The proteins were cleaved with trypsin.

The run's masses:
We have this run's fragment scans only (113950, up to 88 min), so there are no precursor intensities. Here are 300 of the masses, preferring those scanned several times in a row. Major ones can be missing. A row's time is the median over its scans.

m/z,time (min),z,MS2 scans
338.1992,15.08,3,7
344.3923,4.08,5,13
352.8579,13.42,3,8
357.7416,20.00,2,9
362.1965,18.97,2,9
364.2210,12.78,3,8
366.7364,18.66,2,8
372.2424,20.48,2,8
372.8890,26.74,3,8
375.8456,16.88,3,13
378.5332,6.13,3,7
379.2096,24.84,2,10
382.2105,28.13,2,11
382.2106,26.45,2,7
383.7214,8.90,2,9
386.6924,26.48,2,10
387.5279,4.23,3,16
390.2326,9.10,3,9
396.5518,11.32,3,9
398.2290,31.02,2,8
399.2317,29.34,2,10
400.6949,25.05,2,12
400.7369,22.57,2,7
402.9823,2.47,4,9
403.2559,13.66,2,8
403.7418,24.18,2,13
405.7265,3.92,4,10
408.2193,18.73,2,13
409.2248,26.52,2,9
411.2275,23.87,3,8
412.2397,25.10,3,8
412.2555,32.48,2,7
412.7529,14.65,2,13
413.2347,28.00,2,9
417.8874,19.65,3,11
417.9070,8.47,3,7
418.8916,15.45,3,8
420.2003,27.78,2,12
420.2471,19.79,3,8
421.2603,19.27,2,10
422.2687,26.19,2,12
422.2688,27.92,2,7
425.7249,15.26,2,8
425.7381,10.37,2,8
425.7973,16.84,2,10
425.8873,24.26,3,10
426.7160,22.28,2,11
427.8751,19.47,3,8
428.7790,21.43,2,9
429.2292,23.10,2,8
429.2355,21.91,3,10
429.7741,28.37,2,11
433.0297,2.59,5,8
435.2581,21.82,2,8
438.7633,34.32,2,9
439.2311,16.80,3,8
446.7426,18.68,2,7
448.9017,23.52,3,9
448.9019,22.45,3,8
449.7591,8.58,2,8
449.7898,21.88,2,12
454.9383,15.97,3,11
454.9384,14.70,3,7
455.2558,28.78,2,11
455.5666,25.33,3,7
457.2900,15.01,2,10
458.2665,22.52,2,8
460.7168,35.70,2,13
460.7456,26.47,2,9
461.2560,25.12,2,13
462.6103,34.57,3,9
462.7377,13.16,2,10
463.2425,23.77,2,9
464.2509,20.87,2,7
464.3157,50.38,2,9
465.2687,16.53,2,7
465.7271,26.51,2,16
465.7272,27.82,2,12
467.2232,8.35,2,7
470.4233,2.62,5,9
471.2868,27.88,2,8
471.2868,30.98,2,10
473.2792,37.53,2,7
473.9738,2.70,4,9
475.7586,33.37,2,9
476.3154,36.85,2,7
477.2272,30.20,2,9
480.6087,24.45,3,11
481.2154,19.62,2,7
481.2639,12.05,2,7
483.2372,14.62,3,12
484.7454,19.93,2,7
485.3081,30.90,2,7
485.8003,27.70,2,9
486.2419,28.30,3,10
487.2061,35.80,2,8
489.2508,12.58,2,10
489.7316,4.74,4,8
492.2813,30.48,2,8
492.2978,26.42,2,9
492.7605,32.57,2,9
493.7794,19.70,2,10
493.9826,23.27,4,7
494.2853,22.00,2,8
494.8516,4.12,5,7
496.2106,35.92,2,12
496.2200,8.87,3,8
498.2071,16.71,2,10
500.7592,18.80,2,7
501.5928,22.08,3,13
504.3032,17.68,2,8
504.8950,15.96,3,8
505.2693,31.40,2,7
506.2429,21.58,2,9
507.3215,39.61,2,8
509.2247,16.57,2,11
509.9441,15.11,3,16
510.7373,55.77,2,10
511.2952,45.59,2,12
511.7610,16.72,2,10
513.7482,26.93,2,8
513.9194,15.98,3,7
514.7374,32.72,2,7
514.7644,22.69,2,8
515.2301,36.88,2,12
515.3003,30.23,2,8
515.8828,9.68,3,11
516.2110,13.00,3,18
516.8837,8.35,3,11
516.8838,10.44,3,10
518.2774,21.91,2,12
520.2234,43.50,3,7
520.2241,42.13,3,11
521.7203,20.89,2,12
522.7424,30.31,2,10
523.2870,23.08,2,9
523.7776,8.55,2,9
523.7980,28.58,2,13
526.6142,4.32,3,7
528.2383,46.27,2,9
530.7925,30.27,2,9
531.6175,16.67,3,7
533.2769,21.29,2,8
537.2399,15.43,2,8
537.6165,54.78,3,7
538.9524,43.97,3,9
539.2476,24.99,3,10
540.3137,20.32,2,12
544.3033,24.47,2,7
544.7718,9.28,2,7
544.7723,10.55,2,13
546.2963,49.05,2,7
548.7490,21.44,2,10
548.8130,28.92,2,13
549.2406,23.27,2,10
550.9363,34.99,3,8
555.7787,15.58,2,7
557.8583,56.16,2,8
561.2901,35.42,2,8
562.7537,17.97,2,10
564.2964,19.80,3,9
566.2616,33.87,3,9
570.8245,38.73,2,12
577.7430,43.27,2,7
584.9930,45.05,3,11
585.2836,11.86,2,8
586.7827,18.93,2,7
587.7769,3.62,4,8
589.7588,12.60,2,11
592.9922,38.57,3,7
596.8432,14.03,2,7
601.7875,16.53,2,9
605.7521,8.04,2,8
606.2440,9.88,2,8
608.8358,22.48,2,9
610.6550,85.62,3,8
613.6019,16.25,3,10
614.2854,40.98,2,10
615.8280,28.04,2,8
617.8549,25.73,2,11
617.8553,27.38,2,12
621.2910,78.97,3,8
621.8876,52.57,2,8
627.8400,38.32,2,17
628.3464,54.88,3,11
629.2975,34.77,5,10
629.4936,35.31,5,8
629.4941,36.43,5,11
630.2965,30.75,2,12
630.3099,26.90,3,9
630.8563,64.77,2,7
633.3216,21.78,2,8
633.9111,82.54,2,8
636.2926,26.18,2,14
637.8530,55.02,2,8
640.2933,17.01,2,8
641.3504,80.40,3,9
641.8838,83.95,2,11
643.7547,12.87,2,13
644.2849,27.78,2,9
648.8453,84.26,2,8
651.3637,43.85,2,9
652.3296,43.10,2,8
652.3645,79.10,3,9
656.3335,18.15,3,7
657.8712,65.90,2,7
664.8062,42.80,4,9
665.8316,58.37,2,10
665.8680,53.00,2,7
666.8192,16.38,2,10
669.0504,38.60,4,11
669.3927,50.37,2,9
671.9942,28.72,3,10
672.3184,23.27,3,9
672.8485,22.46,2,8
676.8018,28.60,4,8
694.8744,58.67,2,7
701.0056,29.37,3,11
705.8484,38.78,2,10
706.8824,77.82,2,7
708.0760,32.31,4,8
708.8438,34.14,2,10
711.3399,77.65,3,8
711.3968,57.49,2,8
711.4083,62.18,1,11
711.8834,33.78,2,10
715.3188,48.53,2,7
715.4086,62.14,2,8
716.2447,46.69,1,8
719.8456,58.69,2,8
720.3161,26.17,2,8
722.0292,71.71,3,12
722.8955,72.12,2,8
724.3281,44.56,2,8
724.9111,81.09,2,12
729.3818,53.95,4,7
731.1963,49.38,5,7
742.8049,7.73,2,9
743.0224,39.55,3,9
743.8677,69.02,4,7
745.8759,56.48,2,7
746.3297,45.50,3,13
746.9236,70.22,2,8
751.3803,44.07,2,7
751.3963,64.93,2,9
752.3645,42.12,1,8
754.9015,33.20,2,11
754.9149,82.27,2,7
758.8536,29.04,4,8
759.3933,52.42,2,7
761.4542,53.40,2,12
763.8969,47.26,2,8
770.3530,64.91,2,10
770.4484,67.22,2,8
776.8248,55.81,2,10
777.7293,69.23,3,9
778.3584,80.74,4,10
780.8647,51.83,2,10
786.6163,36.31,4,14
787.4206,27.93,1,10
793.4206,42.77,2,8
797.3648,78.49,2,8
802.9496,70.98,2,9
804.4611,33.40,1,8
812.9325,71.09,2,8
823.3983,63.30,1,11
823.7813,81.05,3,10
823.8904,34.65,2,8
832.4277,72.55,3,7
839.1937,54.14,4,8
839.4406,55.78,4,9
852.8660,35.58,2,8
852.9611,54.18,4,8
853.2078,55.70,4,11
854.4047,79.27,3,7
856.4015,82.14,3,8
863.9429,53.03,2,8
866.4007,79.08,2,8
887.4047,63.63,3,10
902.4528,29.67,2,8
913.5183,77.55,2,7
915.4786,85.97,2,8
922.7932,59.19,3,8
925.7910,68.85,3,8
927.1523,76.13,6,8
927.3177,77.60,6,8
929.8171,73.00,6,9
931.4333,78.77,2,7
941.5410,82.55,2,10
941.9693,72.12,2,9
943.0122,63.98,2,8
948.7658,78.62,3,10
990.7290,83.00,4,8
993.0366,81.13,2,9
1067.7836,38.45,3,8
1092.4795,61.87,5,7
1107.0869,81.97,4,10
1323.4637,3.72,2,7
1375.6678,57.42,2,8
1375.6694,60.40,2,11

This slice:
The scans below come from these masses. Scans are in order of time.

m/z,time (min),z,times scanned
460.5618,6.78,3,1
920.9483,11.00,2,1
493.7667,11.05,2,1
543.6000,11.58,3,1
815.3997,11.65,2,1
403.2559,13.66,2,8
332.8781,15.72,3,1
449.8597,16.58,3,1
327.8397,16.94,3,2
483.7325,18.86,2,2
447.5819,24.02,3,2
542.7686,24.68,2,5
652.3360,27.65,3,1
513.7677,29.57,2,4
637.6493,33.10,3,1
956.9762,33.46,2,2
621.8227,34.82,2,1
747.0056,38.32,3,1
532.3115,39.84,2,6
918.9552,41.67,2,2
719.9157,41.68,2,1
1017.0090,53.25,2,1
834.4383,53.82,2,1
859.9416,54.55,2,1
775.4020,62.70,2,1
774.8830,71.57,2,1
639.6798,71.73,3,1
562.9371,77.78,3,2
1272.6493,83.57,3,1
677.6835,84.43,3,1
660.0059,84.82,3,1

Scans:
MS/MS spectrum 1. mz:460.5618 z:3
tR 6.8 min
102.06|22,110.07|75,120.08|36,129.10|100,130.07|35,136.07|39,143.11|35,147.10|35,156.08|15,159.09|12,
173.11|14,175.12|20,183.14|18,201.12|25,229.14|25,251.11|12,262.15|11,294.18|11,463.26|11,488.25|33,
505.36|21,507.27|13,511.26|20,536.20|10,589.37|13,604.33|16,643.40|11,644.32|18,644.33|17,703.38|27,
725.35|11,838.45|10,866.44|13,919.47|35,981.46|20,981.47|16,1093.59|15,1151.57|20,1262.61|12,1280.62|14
Identified fragments:
y1: 175.12
y2: 262.15
y4: 488.25
y6: 703.38
y7: 866.44
y8: 981.46
y10: 1151.57
y11: 1280.62
y11-H2O: 1262.61
a2: 201.12
E immonium: 102.06
Y immonium: 136.07
Plausible peptides:
1) VEGIDYSKPESR, fairly confident, 90%

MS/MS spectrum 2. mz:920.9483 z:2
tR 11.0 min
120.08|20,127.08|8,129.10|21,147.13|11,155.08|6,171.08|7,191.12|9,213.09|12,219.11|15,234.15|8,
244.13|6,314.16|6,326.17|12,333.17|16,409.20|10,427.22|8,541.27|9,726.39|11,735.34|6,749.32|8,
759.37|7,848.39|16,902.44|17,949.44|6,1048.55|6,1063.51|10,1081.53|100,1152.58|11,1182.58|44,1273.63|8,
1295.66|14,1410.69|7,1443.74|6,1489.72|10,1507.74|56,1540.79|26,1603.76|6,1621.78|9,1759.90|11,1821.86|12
Identified fragments:
y2: 234.15
y6: 726.39
y9: 1081.53
y9(2+): 541.27
y10: 1182.58
y11: 1295.66
y12: 1410.69
y13: 1507.74
y14: 1621.78
b2: 219.11
b7: 759.37
y9-H2O: 1063.51
y13-H2O: 1489.72
y14-H2O: 1603.76
a2: 191.12
internal PD: 213.09
internal PDL: 326.17
internal PDLT: 427.22
internal PEEHQQ: 749.32
F immonium: 120.08
Plausible peptides:
1) FANPDLTPEEHQQVSK selected as M+1, confident, 99%

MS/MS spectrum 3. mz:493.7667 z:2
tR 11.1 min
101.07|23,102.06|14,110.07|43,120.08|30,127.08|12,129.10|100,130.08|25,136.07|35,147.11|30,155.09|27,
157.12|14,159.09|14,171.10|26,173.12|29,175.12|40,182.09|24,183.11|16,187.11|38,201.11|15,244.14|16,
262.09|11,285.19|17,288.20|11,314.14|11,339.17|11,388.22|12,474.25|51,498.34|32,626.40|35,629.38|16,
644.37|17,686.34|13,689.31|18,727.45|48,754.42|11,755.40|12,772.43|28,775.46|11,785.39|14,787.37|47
Identified fragments:
y1: 175.12
y2: 288.20
y5: 644.37
y6: 772.43
y6-H2O: 754.42
y6-NH3: 755.40
a2: 187.11
E immonium: 102.06
Plausible peptides:
1) DVQQVELR, confident, 98%

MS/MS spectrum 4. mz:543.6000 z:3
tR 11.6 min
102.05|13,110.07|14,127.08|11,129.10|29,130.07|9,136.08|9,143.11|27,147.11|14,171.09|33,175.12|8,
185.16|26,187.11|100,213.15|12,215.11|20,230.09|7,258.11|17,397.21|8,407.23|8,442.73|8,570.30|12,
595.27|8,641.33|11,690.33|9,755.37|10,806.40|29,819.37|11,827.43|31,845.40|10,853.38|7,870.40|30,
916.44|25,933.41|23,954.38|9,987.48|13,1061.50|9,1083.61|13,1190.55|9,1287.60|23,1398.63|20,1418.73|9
Identified fragments:
y1: 175.12
y5: 690.33
y6: 819.37
y7: 933.41
y8: 1061.50
y9: 1190.55
y10: 1287.60
y11-H2O: 1398.63
b7-NH3(2+): 397.21
E immonium: 102.05
Plausible peptides:
1) VLEPEKNEEEWAR, confident, 99%
Probable co-eluting peptide: DVDNAYM[Oxidation]IK [z=2] - y3 407.23, y4 570.30, y5 641.33, y6 755.37, y7 870.40

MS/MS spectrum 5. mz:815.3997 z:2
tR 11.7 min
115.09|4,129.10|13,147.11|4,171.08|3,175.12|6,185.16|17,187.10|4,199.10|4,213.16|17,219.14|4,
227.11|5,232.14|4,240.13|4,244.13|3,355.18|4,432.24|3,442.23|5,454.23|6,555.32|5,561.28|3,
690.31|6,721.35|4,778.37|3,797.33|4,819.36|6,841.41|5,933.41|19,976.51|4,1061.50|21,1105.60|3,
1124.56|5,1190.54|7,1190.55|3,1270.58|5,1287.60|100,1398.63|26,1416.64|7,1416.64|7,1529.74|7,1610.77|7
Identified fragments:
y1: 175.12
y3: 432.24
y4: 561.28
y5: 690.31
y6: 819.36
y7: 933.41
y8: 1061.50
y9: 1190.54
y10: 1287.60
y11: 1416.64
b2: 213.16
y10-NH3: 1270.58
y11-H2O: 1398.63
a2: 185.16
Plausible peptides:
1) VLEPEKNEEEWAR selected as M+1, confident, 99%

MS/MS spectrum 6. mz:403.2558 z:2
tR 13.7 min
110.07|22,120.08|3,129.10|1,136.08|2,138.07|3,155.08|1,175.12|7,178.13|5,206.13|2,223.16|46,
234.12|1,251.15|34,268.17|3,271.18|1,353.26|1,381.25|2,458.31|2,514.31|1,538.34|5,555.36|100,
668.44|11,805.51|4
Identified fragments:
y1: 175.12
y4: 458.31
y5: 555.36
y6: 668.44
b2: 251.15
y2-NH3: 271.18
y5-NH3: 538.34
a2: 223.16
precursor: 805.51
internal PG: 155.08
internal LPG: 268.17
internal LPGL: 381.25
H immonium: 110.07
Plausible peptides:
1) HLPGLLR, confident, 98%

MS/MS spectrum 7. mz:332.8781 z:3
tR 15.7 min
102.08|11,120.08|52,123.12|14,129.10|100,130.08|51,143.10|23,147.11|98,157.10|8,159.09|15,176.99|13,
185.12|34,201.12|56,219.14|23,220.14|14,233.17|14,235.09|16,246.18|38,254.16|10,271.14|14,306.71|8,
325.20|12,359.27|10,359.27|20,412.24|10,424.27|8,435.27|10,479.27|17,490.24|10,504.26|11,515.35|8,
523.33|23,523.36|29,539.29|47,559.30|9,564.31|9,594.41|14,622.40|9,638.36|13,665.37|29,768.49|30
Identified fragments:
y1: 147.11
y2: 246.18
y3: 359.27
y5: 515.35
y6(2+): 306.71
b5: 539.29
b6: 638.36
y1-H2O: 129.10
a2: 201.12
internal LRPG: 424.27
Plausible peptides:
1) DLRPGVLVK, confident, 98%

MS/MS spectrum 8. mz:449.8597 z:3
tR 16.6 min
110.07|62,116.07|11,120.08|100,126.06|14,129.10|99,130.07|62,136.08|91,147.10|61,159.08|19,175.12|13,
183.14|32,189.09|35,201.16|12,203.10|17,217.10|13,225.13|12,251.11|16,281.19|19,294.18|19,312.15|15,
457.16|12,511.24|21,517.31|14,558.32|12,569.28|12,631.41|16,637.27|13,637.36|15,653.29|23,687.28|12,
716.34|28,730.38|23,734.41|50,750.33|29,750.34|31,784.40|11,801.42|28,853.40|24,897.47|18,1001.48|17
Identified fragments:
y5: 569.28
y6: 716.34
y7: 853.40
a2: 189.09
H immonium: 110.07
F immonium: 120.08
Y immonium: 136.08
Plausible peptides:
1) SEDYHFAYGMK, leaning, 65%

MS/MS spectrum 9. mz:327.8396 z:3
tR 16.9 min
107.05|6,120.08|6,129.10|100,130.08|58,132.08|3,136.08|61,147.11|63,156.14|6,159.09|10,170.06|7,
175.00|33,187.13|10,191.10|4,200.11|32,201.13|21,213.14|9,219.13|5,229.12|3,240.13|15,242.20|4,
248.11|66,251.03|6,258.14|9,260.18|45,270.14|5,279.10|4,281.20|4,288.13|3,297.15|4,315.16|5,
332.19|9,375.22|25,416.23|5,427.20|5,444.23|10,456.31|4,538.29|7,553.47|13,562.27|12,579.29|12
Identified fragments:
y1: 147.11
y3: 375.22
y4: 538.29
y6(2+): 427.20
b2: 258.14
b3: 444.23
y1-H2O: 129.10
b2-H2O: 240.13
a3: 416.23
Y immonium: 136.08
W immonium: 159.09
Plausible peptides:
1) KEWYDIK, fairly confident, 95%

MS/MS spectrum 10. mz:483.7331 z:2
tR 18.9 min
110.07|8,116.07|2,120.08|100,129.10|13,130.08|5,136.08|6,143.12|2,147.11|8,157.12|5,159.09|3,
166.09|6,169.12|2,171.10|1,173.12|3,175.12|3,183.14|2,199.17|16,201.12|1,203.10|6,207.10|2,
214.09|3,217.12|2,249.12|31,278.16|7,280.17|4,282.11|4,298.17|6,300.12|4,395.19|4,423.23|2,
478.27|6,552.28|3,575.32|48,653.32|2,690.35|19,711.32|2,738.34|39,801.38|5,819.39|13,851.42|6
Identified fragments:
y1: 147.11
y2: 278.16
y4: 478.27
y5: 575.32
y6: 690.35
y7: 819.39
y7-H2O: 801.38
a2: 249.12
F immonium: 120.08
Plausible peptides:
1) FEDPSLMK, fairly confident, 95%

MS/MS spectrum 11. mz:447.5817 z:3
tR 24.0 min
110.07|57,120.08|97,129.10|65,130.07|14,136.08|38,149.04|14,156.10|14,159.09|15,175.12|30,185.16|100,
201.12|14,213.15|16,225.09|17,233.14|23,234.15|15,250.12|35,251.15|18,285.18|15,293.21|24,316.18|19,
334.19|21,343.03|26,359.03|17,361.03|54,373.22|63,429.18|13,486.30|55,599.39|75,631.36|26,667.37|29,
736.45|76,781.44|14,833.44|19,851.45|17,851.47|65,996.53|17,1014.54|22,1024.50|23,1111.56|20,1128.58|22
Identified fragments:
y1: 175.12
y3: 373.22
y4: 486.30
y5: 599.39
y6: 736.45
y7: 851.47
y8: 1014.54
y9: 1128.58
y8-H2O: 996.53
y9-NH3: 1111.56
internal HL: 251.15
H immonium: 110.07
Y immonium: 136.08
Plausible peptides:
1) VINYN[Deamidated]HLLPTR, confident, 98%

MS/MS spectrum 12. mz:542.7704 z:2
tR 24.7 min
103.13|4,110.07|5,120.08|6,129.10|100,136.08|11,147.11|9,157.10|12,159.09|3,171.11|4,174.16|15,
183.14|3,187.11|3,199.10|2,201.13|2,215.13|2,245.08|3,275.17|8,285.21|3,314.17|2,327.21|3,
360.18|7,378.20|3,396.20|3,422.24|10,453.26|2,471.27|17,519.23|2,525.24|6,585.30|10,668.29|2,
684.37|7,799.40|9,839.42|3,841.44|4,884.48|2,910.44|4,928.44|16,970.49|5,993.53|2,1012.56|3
Identified fragments:
y3: 275.17
y4: 422.24
y5: 585.30
y6: 684.37
y7: 799.40
y8: 928.44
b2: 157.10
y8-H2O: 910.44
a2: 129.10
internal ED: 245.08
F immonium: 120.08
Y immonium: 136.08
Plausible peptides:
1) GVEDVYFGAK, confident, 99%

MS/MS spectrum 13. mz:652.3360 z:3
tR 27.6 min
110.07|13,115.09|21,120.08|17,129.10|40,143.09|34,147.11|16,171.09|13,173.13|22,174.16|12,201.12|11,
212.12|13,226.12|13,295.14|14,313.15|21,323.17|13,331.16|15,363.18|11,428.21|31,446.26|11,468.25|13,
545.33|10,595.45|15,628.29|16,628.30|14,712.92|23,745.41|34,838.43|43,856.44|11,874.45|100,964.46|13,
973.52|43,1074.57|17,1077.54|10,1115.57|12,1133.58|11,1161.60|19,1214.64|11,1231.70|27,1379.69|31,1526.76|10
Identified fragments: -
Plausible peptides: unassigned

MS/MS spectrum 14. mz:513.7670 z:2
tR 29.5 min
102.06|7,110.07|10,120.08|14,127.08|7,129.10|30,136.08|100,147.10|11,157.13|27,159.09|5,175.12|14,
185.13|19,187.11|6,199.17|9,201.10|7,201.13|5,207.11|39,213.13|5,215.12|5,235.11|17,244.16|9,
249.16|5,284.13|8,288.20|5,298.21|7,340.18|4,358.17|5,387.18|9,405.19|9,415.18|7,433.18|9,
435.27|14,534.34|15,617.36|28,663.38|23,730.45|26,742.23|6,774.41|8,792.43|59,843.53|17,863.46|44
Identified fragments:
y1: 175.12
y2: 288.20
y3: 435.27
y4: 534.34
y5: 663.38
y6: 792.43
y7: 863.46
b2: 235.11
y6-H2O: 774.41
a2: 207.11
E immonium: 102.06
F immonium: 120.08
Y immonium: 136.08
Plausible peptides:
1) YAEEVFLR, confident, 99%

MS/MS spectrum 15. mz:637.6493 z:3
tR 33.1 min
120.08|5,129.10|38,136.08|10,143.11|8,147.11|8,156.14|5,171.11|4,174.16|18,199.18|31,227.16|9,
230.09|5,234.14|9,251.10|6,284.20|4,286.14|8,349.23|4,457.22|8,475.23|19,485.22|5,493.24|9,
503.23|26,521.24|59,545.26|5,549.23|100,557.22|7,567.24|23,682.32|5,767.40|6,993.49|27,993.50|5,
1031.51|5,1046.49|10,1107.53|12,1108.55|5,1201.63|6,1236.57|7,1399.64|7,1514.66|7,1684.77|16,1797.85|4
Identified fragments:
y2: 234.14
y6: 767.40
y8: 993.49
y9: 1107.53
y10: 1236.57
y11: 1399.64
y12: 1514.66
y14: 1684.77
y15: 1797.85
b3: 284.20
y1-H2O: 129.10
y9-H2O(2+): 545.26
internal GLD: 286.14
F immonium: 120.08
Y immonium: 136.08
Plausible peptides:
1) IIGLDYENPEFKEESK, confident, 99%

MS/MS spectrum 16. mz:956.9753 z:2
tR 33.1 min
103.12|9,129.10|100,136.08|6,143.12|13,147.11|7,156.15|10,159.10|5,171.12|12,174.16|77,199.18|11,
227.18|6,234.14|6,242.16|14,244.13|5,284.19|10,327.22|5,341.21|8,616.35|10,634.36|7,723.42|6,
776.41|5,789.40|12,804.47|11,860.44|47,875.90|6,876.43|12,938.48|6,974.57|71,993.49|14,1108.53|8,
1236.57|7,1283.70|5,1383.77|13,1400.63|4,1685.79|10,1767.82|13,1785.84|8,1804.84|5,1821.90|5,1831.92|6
Identified fragments:
y1: 147.11
y2: 234.14
y8: 993.49
y10: 1236.57
b2: 227.18
b3: 284.19
y1-H2O: 129.10
a2: 199.18
Y immonium: 136.08
Plausible peptides:
1) IIGLDYENPEFKEESK selected as M+2, fairly confident, 90%

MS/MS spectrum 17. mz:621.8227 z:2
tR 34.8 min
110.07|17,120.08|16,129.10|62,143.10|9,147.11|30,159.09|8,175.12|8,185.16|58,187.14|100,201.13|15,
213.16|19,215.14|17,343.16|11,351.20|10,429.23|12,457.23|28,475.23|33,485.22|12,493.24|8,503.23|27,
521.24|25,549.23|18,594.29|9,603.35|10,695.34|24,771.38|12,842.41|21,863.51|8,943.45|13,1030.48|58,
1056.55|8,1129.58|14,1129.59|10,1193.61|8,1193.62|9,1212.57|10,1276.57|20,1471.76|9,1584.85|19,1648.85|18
Identified fragments:
y1: 147.11
y3: 351.20
y5: 594.29
y6: 695.34
y7: 842.41
y8: 943.45
y9: 1030.48
b2: 213.16
y1-H2O: 129.10
a2: 185.16
F immonium: 120.08
Plausible peptides:
1) VLSTFTNEFGK, confident, 99%

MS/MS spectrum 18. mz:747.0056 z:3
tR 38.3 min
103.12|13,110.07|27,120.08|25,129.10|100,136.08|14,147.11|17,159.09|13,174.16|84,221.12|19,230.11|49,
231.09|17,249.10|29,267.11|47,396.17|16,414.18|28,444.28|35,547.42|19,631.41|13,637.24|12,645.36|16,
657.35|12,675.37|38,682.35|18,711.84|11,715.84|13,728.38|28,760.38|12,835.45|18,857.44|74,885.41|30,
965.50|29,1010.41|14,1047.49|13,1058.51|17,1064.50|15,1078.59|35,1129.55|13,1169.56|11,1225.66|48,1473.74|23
Identified fragments:
y5: 645.36
y6: 760.38
y7: 857.44
y9: 1058.51
y10: 1129.55
b9: 1010.41
Y immonium: 136.08
Plausible peptides:
1) LTADDYSDEVASNPDIDELR selected as M+1, fairly confident, 90%

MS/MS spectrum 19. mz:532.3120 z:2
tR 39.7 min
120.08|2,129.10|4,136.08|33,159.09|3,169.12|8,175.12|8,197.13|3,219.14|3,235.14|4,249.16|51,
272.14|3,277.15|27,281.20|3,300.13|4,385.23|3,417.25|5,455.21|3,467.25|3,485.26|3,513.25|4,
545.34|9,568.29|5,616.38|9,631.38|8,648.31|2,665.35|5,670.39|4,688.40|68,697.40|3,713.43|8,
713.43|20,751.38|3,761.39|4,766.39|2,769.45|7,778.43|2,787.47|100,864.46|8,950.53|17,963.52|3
Identified fragments:
y1: 175.12
y3: 417.25
y5: 631.38
y6: 688.40
y7: 787.47
y8: 950.53
b2: 277.15
y6-H2O: 670.39
y7-H2O: 769.45
y7-H2O(2+): 385.23
y8-NH3(2+): 467.25
a2: 249.16
Y immonium: 136.08
Plausible peptides:
1) LYVGTILER, confident, 99%

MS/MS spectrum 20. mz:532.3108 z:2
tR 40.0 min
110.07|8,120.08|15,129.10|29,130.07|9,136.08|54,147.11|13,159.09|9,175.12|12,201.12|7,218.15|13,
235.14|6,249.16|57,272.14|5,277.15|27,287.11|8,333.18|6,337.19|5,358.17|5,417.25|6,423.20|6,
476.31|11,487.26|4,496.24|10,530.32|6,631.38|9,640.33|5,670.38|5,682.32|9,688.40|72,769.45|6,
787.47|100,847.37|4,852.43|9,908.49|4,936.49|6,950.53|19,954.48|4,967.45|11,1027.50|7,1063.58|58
Same precursor as scan 19 and at about the same time. Shared peaks include scan 19's b2, y1, y3, y5, y6, y7 and y8.
Identified fragments:
y1: 175.12
y3: 417.25
y5: 631.38
y6: 688.40
y7: 787.47
y8: 950.53
b2: 277.15
y6-H2O: 670.38
y7-H2O: 769.45
a2: 249.16
Y immonium: 136.08
Plausible peptides:
1) LYVGTILER, confident, 99%

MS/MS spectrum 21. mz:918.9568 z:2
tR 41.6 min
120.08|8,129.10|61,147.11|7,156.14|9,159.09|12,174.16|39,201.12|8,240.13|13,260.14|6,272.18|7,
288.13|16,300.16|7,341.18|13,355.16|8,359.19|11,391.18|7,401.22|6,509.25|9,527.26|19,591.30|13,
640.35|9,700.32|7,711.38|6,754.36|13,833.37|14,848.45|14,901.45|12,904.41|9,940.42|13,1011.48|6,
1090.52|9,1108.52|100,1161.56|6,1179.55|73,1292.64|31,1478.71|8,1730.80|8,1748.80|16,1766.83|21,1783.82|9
Identified fragments:
y3: 391.18
y5: 591.30
y6: 754.36
y8: 940.42
y9: 1011.48
y10: 1108.52
y11: 1179.55
y12: 1292.64
y13: 1478.71
b4: 359.19
y1-H2O: 129.10
y10-H2O: 1090.52
y11-H2O: 1161.56
b3-H2O: 240.13
b4-H2O: 341.18
b5-H2O: 527.26
b6-H2O: 640.35
b7-H2O: 711.38
internal TV: 201.12
internal TW-CO: 260.14
internal TW: 288.13
internal PAGE: 355.16
internal TWI: 401.22
Plausible peptides:
1) GTVTWIAPAGEYTVDEK, confident, 99%

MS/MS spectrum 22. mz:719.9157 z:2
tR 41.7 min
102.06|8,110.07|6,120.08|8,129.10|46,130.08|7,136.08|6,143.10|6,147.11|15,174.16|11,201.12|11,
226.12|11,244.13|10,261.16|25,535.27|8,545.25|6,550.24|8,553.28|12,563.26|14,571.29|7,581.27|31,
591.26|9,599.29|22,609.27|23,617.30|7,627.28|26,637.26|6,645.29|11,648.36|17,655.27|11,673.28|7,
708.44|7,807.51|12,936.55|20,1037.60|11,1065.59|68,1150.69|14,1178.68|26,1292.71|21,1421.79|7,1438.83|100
Identified fragments:
y1: 147.11
y2: 261.16
b6: 708.44
b7: 807.51
b8: 936.55
b9: 1065.59
b10: 1178.68
b11: 1292.71
y1-H2O: 129.10
y2-NH3: 244.13
a9: 1037.60
a10: 1150.69
precursor: 1438.83
E immonium: 102.06
Plausible peptides:
1) DIIRPIVEEINK, confident, 99%

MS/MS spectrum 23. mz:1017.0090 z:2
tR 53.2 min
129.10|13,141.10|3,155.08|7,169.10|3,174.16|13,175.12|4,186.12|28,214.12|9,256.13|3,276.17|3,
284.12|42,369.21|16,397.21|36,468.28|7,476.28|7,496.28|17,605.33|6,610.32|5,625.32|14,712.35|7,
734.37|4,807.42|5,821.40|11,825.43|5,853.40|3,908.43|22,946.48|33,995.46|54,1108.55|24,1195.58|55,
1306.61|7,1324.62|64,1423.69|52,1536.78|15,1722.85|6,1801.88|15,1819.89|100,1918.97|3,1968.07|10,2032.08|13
Identified fragments:
y1: 175.12
y2: 276.17
y4: 476.28
y5: 605.33
y6: 734.37
y7: 821.40
y8: 908.43
y9: 995.46
y10: 1108.55
y11: 1195.58
y12: 1324.62
y13: 1423.69
y13(2+): 712.35
y14: 1536.78
y16: 1722.85
y17: 1819.89
y18: 1918.97
b2: 214.12
b6: 610.32
y12-H2O: 1306.61
y17-H2O: 1801.88
a2: 186.12
internal PG: 155.08
internal PGE: 284.12
internal PGEI: 397.21
internal PGEIV: 496.28
internal PGEIVE: 625.32
Plausible peptides:
1) NVPGEIVESLSSSEESITR, confident, 99%

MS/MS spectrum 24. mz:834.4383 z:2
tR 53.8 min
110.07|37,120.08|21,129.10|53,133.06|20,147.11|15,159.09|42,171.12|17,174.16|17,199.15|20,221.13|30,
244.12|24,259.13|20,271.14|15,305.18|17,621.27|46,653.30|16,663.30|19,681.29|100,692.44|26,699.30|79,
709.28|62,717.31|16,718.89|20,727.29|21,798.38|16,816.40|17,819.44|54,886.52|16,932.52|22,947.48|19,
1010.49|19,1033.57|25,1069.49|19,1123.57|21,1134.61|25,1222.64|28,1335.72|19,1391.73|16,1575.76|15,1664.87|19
Identified fragments:
y3: 305.18
y9: 819.44
y10: 932.52
y11: 1033.57
y12: 1134.61
a2: 221.13
F immonium: 120.08
Plausible peptides:
1) TFGDLTTIGGAMVVTGK, fairly confident, 90%

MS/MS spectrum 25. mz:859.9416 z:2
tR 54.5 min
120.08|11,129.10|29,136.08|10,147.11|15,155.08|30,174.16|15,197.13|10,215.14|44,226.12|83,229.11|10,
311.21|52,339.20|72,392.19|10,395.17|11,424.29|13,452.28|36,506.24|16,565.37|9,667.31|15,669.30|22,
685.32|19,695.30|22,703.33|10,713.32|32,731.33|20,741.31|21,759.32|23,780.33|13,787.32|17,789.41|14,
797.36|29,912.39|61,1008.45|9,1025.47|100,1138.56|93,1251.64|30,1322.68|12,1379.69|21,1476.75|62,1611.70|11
Identified fragments:
y1: 147.11
y3: 392.19
y4: 506.24
y5: 669.30
y6: 797.36
y7: 912.39
y8: 1025.47
y9: 1138.56
y10: 1251.64
y11: 1322.68
y12: 1379.69
y13: 1476.75
y6-NH3: 780.33
y8-NH3: 1008.45
a2: 215.14
internal PG: 155.08
internal PGA: 226.12
internal IPGA: 339.20
internal PGAIIL: 565.37
Y immonium: 136.08
Plausible peptides:
1) EIPGAIILDQYNNMK, confident, 99%

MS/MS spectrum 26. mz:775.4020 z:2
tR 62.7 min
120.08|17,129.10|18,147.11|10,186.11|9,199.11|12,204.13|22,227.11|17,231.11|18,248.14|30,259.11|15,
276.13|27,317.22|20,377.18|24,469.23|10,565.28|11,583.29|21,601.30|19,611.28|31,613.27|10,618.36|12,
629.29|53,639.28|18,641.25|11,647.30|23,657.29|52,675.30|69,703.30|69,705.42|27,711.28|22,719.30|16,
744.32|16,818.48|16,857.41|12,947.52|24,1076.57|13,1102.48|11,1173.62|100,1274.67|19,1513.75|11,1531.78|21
Identified fragments:
y1: 147.11
y2: 204.13
y3: 317.22
y6: 618.36
y8: 818.48
y9: 947.52
y10: 1076.57
y11: 1173.62
y12: 1274.67
b2: 276.13
b3: 377.18
b2-NH3: 259.11
b10-H2O: 1102.48
a2: 248.14
internal PEEI: 469.23
F immonium: 120.08
Plausible peptides:
1) QFTPEEISGMILGK, confident, 99%

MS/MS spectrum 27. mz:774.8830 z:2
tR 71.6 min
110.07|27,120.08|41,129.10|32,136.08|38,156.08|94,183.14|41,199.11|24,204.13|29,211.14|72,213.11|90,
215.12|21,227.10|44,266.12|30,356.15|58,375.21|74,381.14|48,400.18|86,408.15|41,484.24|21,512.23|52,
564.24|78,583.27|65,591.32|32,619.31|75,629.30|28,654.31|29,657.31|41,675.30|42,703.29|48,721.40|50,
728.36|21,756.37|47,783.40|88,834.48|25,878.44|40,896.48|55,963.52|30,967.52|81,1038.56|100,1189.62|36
Identified fragments:
y2: 204.13
y7: 721.40
y8: 834.48
y9: 963.52
y11: 1189.62
y1-H2O: 129.10
F immonium: 120.08
Plausible peptides:
1) [Gln->pyro-Glu]-QFTPEEISGM[Oxidation]ILGK, fairly confident, 90%

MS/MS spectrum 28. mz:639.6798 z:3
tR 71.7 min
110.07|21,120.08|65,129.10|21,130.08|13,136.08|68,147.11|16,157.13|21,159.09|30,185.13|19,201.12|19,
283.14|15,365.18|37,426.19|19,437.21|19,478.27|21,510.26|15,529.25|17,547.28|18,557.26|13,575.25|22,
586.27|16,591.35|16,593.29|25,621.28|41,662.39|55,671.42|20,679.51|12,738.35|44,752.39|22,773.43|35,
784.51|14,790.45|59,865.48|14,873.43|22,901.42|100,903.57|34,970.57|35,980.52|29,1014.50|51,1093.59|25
Identified fragments:
y1: 147.11
y3: 365.18
y4: 478.27
y5: 591.35
y6: 662.39
y7: 790.45
b8: 738.35
b9: 901.42
b10: 1014.50
y7-NH3: 773.43
a2: 129.10
a9: 873.43
internal AL-CO: 157.13
internal AL: 185.13
H immonium: 110.07
Y immonium: 136.08
Plausible peptides:
1) GVQHSTAGYLLQALLSMK, confident, 99%

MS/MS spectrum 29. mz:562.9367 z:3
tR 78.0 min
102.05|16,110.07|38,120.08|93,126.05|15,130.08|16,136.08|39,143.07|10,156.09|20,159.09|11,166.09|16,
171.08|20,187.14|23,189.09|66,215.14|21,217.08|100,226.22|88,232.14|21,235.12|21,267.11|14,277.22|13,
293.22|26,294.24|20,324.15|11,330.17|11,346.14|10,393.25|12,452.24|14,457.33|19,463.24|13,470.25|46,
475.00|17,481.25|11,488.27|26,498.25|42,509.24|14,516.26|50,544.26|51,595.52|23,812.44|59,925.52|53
Identified fragments: -
Plausible peptides: not identified

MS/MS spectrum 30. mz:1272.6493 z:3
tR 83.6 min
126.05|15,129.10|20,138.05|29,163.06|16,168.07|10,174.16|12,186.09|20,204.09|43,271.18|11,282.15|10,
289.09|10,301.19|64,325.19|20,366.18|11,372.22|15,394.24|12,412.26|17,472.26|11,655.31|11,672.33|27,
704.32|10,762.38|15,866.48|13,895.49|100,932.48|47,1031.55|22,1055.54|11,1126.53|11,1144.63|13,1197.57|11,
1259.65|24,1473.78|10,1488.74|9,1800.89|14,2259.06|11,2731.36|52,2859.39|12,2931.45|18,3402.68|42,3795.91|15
Identified fragments:
y3: 301.19
y4: 372.22
y7: 762.38
y9: 932.48
y10: 1031.55
y11: 1144.63
y12: 1259.65
y14: 1473.78
y17: 1800.89
y25: 2731.36
y27: 2931.45
y31: 3402.68
b4: 412.26
y1-H2O: 129.10
b3-NH3: 282.15
b4-H2O: 394.24
b8-NH3: 866.48
a3: 271.18
internal PLN: 325.19
internal PLNF: 472.26
internal PLNFAE: 672.33
internal PEAYDK: 704.32
Plausible peptides:
1) QGLLPLNFAEPEAYDKINPDDTIDIVGLNEFAPGK selected as M+2, fairly confident, 90%

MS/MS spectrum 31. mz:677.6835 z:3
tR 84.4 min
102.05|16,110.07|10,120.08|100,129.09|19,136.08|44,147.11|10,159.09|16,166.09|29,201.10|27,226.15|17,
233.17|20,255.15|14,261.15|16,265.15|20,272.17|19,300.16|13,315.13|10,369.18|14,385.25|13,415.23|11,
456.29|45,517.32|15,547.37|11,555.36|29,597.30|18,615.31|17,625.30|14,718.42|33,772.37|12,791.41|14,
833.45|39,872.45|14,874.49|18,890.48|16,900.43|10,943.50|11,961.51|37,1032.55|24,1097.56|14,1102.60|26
Identified fragments:
y2: 272.17
y3: 385.25
y4: 456.29
y5: 555.36
y6: 718.42
y7: 833.45
y8: 961.51
y9: 1032.55
b5: 625.30
b6: 772.37
b7: 900.43
y2-NH3: 255.15
y8-H2O: 943.50
a5: 597.30
F immonium: 120.08
Y immonium: 136.08
W immonium: 159.09
Plausible peptides:
1) LWN[Ammonia-loss]DIFQVAQDYVALPR, leaning, 70%

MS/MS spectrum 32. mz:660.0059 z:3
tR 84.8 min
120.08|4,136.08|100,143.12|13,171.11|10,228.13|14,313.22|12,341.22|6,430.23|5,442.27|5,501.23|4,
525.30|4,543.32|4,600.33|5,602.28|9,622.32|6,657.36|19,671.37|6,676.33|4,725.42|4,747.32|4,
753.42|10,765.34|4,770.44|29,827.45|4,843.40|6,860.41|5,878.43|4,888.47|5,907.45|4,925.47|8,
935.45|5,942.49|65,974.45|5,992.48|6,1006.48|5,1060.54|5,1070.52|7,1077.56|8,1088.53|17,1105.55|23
Identified fragments:
y4: 430.23
y5: 543.32
y6: 657.36
b7: 747.32
b8: 860.41
y5-H2O: 525.30
b8-NH3: 843.40
Plausible peptides:
1) SPM[Oxidation]SSLQISNEKNLEPGK selected as M+3, tentative, 55%
2) SP[Oxidation]MSSLQISNEKNLEPGK selected as M+3, doubtful, 5%

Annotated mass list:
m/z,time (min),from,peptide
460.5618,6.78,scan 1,VEGIDYSKPESR
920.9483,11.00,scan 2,FANPDLTPEEHQQVSK selected as M+1
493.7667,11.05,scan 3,DVQQVELR
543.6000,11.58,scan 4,VLEPEKNEEEWAR
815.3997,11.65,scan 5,VLEPEKNEEEWAR selected as M+1
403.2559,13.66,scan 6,HLPGLLR
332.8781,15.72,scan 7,DLRPGVLVK
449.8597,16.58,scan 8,SEDYHFAYGMK (uncertain)
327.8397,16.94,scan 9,KEWYDIK
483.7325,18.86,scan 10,FEDPSLMK
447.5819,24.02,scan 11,VINYN[Deamidated]HLLPTR
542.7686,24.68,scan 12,GVEDVYFGAK
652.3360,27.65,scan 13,unassigned
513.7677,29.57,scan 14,YAEEVFLR
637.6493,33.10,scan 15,IIGLDYENPEFKEESK
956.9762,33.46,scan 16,IIGLDYENPEFKEESK selected as M+2
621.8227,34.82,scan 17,VLSTFTNEFGK
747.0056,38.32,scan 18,LTADDYSDEVASNPDIDELR selected as M+1
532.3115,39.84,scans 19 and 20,LYVGTILER
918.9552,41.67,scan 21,GTVTWIAPAGEYTVDEK
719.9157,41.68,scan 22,DIIRPIVEEINK
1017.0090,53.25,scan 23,NVPGEIVESLSSSEESITR
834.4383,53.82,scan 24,TFGDLTTIGGAMVVTGK
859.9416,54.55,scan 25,EIPGAIILDQYNNMK
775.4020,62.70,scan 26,QFTPEEISGMILGK
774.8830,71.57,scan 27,[Gln->pyro-Glu]-QFTPEEISGM[Oxidation]ILGK
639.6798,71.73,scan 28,GVQHSTAGYLLQALLSMK
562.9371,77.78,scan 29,unassigned
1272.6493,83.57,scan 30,QGLLPLNFAEPEAYDKINPDDTIDIVGLNEFAPGK selected as M+2
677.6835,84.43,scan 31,LWN[Ammonia-loss]DIFQVAQDYVALPR (uncertain)
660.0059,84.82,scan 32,SPM[Oxidation]SSLQISNEKNLEPGK selected as M+3 (uncertain)